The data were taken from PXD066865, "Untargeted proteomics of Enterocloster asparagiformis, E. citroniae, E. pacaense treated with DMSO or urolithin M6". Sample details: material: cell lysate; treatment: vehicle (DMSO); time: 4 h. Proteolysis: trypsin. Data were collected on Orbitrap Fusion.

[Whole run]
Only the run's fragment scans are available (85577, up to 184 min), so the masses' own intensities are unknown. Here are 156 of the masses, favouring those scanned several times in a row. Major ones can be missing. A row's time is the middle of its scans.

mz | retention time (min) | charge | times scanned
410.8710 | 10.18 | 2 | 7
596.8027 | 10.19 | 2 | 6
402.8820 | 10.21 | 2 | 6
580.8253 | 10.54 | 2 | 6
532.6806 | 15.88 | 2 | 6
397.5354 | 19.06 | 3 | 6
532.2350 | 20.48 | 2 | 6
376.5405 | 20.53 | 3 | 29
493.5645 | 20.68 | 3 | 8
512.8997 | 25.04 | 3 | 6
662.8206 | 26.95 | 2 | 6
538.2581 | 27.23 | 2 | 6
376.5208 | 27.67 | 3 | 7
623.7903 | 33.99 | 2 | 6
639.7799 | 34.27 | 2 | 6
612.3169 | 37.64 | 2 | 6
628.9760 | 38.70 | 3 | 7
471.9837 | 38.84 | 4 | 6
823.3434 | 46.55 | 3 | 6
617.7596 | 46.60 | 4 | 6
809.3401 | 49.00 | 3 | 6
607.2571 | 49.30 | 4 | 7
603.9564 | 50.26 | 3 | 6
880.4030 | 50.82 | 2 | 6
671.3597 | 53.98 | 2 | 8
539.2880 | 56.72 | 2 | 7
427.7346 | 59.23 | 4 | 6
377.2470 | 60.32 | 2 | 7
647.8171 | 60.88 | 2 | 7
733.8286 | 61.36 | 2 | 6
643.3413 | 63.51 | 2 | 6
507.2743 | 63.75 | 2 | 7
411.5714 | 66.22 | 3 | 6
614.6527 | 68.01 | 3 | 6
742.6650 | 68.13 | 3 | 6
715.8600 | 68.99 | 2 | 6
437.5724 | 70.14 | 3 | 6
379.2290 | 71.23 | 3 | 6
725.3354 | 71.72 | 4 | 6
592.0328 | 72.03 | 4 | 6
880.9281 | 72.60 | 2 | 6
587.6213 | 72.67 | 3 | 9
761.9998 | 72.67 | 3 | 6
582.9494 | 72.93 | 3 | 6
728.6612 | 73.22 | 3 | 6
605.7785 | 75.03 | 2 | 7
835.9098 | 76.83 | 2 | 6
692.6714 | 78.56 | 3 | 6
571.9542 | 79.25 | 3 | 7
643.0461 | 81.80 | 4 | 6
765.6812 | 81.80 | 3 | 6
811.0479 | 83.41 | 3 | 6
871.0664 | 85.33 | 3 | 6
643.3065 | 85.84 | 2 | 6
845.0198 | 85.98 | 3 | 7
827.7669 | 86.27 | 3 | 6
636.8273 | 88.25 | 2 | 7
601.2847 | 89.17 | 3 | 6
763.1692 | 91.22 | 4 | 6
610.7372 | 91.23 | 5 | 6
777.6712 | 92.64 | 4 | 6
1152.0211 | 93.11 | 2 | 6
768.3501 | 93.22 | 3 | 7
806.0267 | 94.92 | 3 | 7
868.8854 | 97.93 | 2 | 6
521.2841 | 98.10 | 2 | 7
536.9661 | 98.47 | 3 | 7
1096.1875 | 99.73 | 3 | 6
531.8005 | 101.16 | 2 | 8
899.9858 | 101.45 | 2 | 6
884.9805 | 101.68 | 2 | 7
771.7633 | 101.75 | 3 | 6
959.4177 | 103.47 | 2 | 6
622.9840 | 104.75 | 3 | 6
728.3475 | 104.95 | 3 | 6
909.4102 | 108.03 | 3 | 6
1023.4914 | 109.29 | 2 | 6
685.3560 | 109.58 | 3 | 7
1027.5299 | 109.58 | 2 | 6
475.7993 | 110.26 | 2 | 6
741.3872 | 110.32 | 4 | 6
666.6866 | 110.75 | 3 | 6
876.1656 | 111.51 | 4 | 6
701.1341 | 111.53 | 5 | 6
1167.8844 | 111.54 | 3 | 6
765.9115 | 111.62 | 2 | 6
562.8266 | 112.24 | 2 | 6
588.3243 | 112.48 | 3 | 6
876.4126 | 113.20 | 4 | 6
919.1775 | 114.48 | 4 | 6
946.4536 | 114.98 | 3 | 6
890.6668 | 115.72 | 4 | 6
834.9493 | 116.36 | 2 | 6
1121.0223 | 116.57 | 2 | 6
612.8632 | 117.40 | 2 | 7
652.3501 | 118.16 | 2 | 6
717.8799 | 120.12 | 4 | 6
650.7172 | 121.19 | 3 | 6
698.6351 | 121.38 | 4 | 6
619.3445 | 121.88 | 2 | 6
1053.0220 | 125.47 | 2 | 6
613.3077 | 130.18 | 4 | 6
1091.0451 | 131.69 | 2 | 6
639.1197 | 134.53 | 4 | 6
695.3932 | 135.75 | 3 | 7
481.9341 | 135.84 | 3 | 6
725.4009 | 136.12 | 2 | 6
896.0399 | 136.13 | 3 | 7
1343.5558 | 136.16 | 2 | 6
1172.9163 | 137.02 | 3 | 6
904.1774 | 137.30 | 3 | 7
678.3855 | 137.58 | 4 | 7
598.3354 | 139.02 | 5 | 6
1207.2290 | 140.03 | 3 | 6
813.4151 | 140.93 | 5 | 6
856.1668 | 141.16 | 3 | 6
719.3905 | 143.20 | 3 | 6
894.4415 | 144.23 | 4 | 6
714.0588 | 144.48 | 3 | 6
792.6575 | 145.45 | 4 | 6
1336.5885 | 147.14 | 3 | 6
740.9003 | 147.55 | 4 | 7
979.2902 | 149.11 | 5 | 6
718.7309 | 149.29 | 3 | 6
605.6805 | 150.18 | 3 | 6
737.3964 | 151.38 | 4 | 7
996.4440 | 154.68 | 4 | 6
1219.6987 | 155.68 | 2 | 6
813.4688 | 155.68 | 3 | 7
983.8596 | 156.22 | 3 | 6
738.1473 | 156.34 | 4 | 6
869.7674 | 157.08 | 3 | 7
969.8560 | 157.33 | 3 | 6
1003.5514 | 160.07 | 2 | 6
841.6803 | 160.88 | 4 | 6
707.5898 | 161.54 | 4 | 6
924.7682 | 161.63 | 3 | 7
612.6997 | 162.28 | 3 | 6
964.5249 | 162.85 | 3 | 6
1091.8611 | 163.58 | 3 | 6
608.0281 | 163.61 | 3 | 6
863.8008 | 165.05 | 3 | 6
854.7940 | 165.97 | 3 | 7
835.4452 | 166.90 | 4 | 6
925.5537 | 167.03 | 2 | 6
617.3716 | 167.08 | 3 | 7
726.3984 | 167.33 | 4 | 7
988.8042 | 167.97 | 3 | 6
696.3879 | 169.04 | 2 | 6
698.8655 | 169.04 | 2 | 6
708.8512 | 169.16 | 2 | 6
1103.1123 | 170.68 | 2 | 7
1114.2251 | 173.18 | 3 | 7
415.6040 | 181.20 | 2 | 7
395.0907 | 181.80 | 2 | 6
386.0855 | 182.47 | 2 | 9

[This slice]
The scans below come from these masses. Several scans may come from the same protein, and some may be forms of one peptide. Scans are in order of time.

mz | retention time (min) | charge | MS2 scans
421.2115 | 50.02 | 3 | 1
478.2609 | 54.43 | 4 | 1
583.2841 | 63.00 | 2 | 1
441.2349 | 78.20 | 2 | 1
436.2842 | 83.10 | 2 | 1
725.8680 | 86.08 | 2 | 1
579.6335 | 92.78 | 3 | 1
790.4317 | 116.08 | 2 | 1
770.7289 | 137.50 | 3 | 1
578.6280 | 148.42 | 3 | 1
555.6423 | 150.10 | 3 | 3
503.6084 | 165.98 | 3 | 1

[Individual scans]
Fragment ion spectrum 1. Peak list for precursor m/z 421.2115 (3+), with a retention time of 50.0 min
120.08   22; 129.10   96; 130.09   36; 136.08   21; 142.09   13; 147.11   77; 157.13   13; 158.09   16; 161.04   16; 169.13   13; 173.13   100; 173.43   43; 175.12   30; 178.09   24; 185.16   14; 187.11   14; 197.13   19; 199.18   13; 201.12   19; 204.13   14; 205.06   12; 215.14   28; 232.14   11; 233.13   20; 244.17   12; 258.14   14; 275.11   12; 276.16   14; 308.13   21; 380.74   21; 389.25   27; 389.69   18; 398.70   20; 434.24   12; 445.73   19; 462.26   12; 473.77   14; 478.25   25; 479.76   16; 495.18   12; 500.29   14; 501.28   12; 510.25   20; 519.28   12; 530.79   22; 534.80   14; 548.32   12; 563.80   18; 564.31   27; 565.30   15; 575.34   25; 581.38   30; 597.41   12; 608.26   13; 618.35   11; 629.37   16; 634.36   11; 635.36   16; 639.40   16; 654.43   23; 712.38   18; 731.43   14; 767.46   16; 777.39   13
Leading candidate: unknown

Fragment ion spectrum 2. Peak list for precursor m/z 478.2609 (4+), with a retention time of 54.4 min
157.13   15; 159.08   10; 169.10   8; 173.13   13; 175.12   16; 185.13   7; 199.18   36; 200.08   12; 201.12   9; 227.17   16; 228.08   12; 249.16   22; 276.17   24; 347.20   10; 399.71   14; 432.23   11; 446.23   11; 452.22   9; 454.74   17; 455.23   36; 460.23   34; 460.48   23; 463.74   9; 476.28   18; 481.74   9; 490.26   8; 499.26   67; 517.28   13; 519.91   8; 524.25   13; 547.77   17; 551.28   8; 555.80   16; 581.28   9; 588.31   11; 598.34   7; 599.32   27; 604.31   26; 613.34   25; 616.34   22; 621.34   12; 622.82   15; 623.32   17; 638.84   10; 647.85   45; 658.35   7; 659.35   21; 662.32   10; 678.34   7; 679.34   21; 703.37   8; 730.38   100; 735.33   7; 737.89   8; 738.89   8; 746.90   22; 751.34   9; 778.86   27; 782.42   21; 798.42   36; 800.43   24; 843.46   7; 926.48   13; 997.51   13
Leading candidate: AAFKPTPSIAQGQHTVTR, probability 0.99
Protein: a variant or close relative of Chorismate synthase (aroC, A0AA41KBN9, Enterocloster citroniae)
Peak labels: 175.12 y1, 276.17 y2, 476.28 y4, 613.34 y5, 798.42 y7, 399.71 y7^2, 926.48 y8, 463.74 y8^2, 997.51 y9, 499.26 y9^2, 555.80 y10^2, 599.32 y11^2, 647.85 y12^2, 432.23 y12^3, 746.90 y14^2, 616.34 b6, 800.43 b8, 454.74 y8-H2O^2, 455.23 y8-NH3^2, 490.26 y9-H2O^2, 638.84 y12-H2O^2, 737.89 y14-H2O^2, 598.34 b6-H2O, 782.42 b8-H2O, 157.13 IA-CO internal, 173.13 SI-CO internal, 185.13 IA internal, 201.12 SI internal

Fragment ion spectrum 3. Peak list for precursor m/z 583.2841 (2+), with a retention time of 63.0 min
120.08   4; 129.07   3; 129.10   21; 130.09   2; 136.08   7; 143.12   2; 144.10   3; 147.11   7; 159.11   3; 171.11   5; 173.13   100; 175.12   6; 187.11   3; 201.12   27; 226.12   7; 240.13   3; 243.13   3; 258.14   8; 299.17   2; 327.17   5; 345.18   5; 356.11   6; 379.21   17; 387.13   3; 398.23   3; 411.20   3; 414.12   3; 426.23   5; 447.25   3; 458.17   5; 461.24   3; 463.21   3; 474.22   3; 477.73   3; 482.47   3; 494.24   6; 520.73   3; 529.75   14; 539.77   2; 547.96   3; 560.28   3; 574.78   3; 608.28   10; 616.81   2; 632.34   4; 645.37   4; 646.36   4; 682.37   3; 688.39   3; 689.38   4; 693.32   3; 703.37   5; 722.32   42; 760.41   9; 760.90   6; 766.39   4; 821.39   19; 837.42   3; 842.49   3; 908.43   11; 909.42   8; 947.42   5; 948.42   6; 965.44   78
Leading candidate: SLGSVNNDGFR, probability 0.99
Protein: a variant or close relative of Chorismate synthase (aroC, A0AA41KBN9, Enterocloster citroniae)
Peak labels: 175.12 y1, 379.21 y3, 494.24 y4, 608.28 y5, 722.32 y6, 821.39 y7, 411.20 y7^2, 908.43 y8, 965.44 y9, 539.77 y10^2, 201.12 b2, 258.14 b3, 345.18 b4, 947.42 y9-H2O, 948.42 y9-NH3, 474.22 y9-H2O^2, 240.13 b3-H2O, 327.17 b4-H2O, 426.23 b5-H2O, 173.13 a2, 143.12 LG-CO internal, 159.11 SV-CO internal, 171.11 LG internal, 187.11 SV internal, 120.08 immonium F

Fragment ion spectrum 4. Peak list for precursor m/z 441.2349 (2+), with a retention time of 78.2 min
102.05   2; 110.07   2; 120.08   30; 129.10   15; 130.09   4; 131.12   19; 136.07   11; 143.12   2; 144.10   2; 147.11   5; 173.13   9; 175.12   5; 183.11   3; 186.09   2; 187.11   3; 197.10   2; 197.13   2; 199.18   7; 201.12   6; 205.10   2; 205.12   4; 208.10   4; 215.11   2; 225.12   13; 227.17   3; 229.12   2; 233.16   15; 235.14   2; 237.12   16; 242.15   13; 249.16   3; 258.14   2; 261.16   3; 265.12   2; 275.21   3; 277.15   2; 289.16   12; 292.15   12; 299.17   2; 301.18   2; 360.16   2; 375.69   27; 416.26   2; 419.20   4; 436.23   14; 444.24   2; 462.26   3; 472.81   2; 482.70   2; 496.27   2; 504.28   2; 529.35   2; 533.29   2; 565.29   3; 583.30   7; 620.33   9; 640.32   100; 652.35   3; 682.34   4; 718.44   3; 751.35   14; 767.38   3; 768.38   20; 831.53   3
Leading candidate: IQGFFGRG, probability 0.99
Protein: Chorismate synthase (aroC, A0AA41KBN9, Enterocloster citroniae)
Peak labels: 289.16 y3, 436.23 y4, 583.30 y5, 292.15 y5^2, 640.32 y6, 768.38 y7, 242.15 b2, 299.17 b3, 215.11 y2-NH3, 419.20 y4-NH3, 751.35 y7-NH3, 225.12 b2-NH3, 186.09 QG internal, 205.10 GF internal, 120.08 immonium F

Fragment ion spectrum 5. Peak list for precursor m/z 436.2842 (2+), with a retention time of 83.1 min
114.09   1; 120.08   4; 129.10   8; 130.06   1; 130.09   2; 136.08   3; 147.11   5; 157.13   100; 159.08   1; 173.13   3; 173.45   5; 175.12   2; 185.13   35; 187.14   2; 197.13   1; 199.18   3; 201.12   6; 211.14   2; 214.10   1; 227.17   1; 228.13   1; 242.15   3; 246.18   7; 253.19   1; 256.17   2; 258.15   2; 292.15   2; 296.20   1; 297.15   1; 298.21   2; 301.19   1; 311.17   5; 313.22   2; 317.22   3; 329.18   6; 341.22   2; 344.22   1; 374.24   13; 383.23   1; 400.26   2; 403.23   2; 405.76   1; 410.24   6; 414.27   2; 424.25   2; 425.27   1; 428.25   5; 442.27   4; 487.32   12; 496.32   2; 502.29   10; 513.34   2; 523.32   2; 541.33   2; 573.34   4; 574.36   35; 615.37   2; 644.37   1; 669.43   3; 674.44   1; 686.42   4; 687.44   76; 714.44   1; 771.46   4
Leading candidate: AILSIGAVK, probability 0.99
Protein: Chorismate synthase (aroC, A0AA41KBN9, Enterocloster citroniae)
Peak labels: 147.11 y1, 246.18 y2, 317.22 y3, 374.24 y4, 487.32 y5, 574.36 y6, 687.44 y7, 344.22 y7^2, 185.13 b2, 298.21 b3, 129.10 y1-H2O, 130.09 y1-NH3, 669.43 y7-H2O, 157.13 a2, 173.13 LS-CO internal, 199.18 IL-CO internal, 201.12 LS internal, 227.17 IL internal, 228.13 GAV internal, 242.15 IGA internal, 258.15 SIG internal, 329.18 SIGA internal, 341.22 IGAV internal

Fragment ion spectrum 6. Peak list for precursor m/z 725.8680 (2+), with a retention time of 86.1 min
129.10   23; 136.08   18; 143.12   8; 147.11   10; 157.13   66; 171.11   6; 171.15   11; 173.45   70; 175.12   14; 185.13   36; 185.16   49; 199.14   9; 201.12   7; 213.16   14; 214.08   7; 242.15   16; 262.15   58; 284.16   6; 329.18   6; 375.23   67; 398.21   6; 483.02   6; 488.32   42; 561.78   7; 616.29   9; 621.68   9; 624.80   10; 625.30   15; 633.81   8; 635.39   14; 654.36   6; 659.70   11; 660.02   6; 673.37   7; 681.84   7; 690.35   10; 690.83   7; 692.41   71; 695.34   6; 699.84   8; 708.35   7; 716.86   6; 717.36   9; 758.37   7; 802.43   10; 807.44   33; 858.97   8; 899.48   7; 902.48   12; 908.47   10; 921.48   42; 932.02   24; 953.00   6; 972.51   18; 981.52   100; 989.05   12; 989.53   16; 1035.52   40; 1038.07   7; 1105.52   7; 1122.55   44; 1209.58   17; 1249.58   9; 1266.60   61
Leading candidate: ALGSSNNDGFIISR, probability 0.99
Protein: Chorismate synthase (aroC, A0AA41KBN9, Enterocloster citroniae)
Peak labels: 175.12 y1, 262.15 y2, 375.23 y3, 488.32 y4, 635.39 y5, 692.41 y6, 807.44 y7, 921.48 y8, 1035.52 y9, 1122.55 y10, 561.78 y10^2, 1209.58 y11, 1266.60 y12, 633.81 y12^2, 690.35 y13^2, 185.13 b2, 242.15 b3, 329.18 b4, 1105.52 y10-NH3, 1249.58 y12-NH3, 624.80 y12-H2O^2, 398.21 b5-H2O, 157.13 a2, 716.86 p-H2O^2, 717.36 p-NH3^2, 143.12 LG-CO internal, 171.11 LG internal, 201.12 IS internal, 625.30 y12-H2O^2 M+1

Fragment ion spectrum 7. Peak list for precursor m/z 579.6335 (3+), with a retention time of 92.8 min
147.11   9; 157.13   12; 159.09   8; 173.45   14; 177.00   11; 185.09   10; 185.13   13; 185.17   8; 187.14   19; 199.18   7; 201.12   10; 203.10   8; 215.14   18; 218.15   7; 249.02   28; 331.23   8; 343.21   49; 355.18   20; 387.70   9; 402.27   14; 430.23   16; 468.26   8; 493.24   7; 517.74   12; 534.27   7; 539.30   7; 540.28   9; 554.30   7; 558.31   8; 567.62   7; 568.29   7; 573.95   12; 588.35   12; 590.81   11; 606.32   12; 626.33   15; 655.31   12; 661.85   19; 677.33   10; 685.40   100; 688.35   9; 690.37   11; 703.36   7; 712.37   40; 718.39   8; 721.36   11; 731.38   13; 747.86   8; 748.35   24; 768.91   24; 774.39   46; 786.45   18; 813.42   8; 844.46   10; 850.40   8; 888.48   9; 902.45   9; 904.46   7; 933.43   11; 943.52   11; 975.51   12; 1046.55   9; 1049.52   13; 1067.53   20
Leading candidate: SNKYIDETTPWALAK, probability 0.99
Protein: Methionine--tRNA ligase (metG, C0CV54, [Clostridium] asparagiforme)
Peak labels: 147.11 y1, 218.15 y2, 331.23 y3, 402.27 y4, 588.35 y5, 685.40 y6, 343.21 y6^2, 786.45 y7, 493.24 b4, 606.32 b5, 721.36 b6, 201.12 y2-NH3, 933.43 b8-H2O, 517.74 b9-H2O^2, 573.95 p-NH3^3, 355.18 PWA internal, 468.26 PWAL internal, 539.30 PWALA internal, 159.09 immonium W

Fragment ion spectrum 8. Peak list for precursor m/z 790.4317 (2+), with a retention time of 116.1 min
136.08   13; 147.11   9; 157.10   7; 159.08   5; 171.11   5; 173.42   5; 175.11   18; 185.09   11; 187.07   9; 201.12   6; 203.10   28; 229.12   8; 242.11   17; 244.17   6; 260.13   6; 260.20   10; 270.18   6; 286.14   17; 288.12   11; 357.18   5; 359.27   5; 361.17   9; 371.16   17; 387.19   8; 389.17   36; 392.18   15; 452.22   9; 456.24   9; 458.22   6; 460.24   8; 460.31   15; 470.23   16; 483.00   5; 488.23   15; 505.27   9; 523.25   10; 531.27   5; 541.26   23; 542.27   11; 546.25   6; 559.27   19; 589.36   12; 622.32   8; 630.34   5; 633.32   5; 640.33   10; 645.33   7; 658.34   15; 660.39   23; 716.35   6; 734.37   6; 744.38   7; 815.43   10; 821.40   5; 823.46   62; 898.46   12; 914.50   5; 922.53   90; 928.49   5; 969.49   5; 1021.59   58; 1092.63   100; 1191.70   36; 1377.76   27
Leading candidate: TTGEVAVVYAETVLK, probability 0.99
Protein: Lipoprotein (WMQ36_21085, A0ABV1DAR3, Enterocloster hominis)
Peak labels: 147.11 y1, 260.20 y2, 359.27 y3, 460.31 y4, 589.36 y5, 660.39 y6, 823.46 y7, 922.53 y8, 1021.59 y9, 1092.63 y10, 1191.70 y11, 1377.76 y13, 203.10 b2, 260.13 b3, 389.17 b4, 488.23 b5, 559.27 b6, 658.34 b7, 185.09 b2-H2O, 242.11 b3-H2O, 371.16 b4-H2O, 470.23 b5-H2O, 541.26 b6-H2O, 640.33 b7-H2O, 175.11 a2, 361.17 a4, 460.24 a5, 531.27 a6, 630.34 a7, 159.08 TG internal, 171.11 VA internal, 187.07 GE internal, 201.12 TV internal, 229.12 EV internal, 270.18 VAV internal, 286.14 GEV internal, 288.12 TGE internal, 357.18 GEVA internal, 387.19 TGEV internal, 136.08 immonium Y

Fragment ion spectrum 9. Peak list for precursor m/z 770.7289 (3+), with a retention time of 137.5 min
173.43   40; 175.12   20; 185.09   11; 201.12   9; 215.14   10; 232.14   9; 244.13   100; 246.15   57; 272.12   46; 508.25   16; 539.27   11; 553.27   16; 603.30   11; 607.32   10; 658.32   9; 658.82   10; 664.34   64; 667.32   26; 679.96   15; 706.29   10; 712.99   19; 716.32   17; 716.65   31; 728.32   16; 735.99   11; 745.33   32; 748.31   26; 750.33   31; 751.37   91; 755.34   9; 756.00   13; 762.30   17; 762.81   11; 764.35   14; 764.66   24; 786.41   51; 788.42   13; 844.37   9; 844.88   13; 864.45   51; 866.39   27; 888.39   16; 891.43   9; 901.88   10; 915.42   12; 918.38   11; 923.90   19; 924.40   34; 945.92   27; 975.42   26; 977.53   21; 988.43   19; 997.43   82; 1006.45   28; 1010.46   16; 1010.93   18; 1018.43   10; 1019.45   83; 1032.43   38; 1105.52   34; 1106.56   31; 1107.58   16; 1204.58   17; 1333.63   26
Leading candidate: FTTARQEGDVVEILSGVFEGR, probability 0.99
Protein: Chorismate synthase (aroC, A0AA41KBN9, Enterocloster citroniae)
Peak labels: 175.12 y1, 232.14 y2, 508.25 y4, 607.32 y5, 664.34 y6, 751.37 y7, 864.45 y8, 977.53 y9, 891.43 b8, 1006.45 b9, 1105.52 b10, 553.27 b10^2, 1204.58 b11, 1333.63 b12, 667.32 b12^2, 988.43 b9-H2O, 658.32 b12-H2O^2, 658.82 b12-NH3^2, 244.13 SGV internal, 272.12 GDV internal

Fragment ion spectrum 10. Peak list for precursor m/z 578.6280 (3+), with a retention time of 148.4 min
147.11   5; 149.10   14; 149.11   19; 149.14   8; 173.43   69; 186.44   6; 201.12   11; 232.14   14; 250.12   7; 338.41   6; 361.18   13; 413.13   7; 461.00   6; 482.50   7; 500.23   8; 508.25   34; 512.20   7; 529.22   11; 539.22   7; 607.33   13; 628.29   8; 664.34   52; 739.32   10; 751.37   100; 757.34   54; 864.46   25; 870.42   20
Relative to scan 9, this peptide measures about 576.30 Da lighter. The peaks in common include scan 9's y2, y4, y5, y6, y7 and y8. Shifted by that mass: that scan's b10 to 529.22 (b5 here), b11 to 628.29 (b6 here), b12 to 757.34 (b7 here).
Leading candidate: QEGDVVEILSGVFEGR, probability 0.99
Protein: Chorismate synthase (aroC, A0AA41KBN9, Enterocloster citroniae)
Peak labels: 232.14 y2, 361.18 y3, 508.25 y4, 607.33 y5, 664.34 y6, 751.37 y7, 864.46 y8, 529.22 b5, 628.29 b6, 757.34 b7, 870.42 b8, 413.13 b4-NH3, 512.20 b5-NH3, 739.32 b7-H2O, 201.12 LS internal

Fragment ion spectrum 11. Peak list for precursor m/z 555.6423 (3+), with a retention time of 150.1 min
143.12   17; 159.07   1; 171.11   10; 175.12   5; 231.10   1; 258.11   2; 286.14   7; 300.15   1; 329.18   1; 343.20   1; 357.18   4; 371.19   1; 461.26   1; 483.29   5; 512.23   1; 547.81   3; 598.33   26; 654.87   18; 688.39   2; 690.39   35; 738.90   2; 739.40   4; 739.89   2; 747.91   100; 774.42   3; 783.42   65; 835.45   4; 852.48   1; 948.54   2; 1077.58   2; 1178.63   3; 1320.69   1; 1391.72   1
Leading candidate: VADAITEIFNIFRR, probability 0.99
Protein: Methionine--tRNA ligase (metG, C0CV54, [Clostridium] asparagiforme)
Peak labels: 175.12 y1, 852.48 y6, 483.29 y7^2, 547.81 y8^2, 598.33 y9^2, 654.87 y10^2, 690.39 y11^2, 747.91 y12^2, 783.42 y13^2, 171.11 b2, 286.14 b3, 357.18 b4, 461.26 y3-NH3, 688.39 y5-NH3, 835.45 y6-NH3, 948.54 y7-NH3, 1077.58 y8-NH3, 1178.63 y9-NH3, 738.90 y12-H2O^2, 739.40 y12-NH3^2, 774.42 y13-H2O^2, 143.12 a2, 329.18 a4, 231.10 TE internal, 258.11 ADA internal, 300.15 DAI internal, 371.19 ADAI internal

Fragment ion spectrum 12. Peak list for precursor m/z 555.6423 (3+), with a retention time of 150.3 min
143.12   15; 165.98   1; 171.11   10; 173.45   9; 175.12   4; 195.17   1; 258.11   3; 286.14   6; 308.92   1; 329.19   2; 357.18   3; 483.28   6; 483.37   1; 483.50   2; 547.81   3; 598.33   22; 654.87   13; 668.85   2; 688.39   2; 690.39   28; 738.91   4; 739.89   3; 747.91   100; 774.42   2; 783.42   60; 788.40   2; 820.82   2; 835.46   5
Same precursor as scan 11 and at about the same time. The peaks in common include scan 11's y1, y7^2, y8^2, y9^2, y10^2, y11^2, y12^2 and y13^2.
Leading candidate: VADAITEIFNIFRR, probability 0.99
Protein: Methionine--tRNA ligase (metG, C0CV54, [Clostridium] asparagiforme)
Peak labels: 175.12 y1, 483.28 y7^2, 547.81 y8^2, 598.33 y9^2, 654.87 y10^2, 690.39 y11^2, 747.91 y12^2, 783.42 y13^2, 171.11 b2, 286.14 b3, 357.18 b4, 688.39 y5-NH3, 835.46 y6-NH3, 738.91 y12-H2O^2, 774.42 y13-H2O^2, 143.12 a2, 258.11 ADA internal

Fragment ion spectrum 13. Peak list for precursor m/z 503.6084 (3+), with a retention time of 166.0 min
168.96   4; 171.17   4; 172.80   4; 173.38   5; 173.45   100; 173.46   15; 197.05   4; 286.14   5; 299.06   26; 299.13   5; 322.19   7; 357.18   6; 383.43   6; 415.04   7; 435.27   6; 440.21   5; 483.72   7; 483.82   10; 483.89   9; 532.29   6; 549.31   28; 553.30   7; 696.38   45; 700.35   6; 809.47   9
Compared with scan 11, the neutral mass is about 156.10 Da lighter. The peaks in common include that scan's b3 and b4. Shifted by that mass: that scan's y6 to 696.38 (y5 here).
Leading candidate: VADAITEIFNIFR, probability 0.99
Protein: Methionine--tRNA ligase (metG, C0CV54, [Clostridium] asparagiforme)
Peak labels: 322.19 y2, 435.27 y3, 549.31 y4, 696.38 y5, 809.47 y6, 286.14 b3, 357.18 b4, 700.35 b7, 532.29 y4-NH3, 553.30 b6-H2O

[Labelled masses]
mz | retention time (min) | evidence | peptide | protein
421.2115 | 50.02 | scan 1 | unknown | -
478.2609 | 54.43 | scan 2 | AAFKPTPSIAQGQHTVTR | a variant or close relative of aroC
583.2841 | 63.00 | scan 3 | SLGSVNNDGFR | a variant or close relative of aroC
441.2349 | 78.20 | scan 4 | IQGFFGRG | aroC
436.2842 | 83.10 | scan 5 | AILSIGAVK | aroC
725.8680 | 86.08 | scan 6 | ALGSSNNDGFIISR | aroC
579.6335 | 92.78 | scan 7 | SNKYIDETTPWALAK | metG
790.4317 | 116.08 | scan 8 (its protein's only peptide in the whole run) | TTGEVAVVYAETVLK | Lipoprotein (A0ABV1DAR3) (rests on one peptide)
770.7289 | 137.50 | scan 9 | FTTARQEGDVVEILSGVFEGR | aroC
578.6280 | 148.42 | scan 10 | QEGDVVEILSGVFEGR | aroC
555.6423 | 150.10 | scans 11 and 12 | VADAITEIFNIFRR | metG
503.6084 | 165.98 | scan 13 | VADAITEIFNIFR | metG

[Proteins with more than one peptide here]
- Scans 2, 3, 4, 5, 6, 9 and 10: 7 peptides of Chorismate synthase (aroC, A0AA41KBN9, Enterocloster citroniae) or of its close relatives.
- Scans 7, 11, 12 and 13: 3 peptides of Methionine--tRNA ligase (metG, C0CV54, [Clostridium] asparagiforme). These scans cover residues 411-439 of its 660 residues.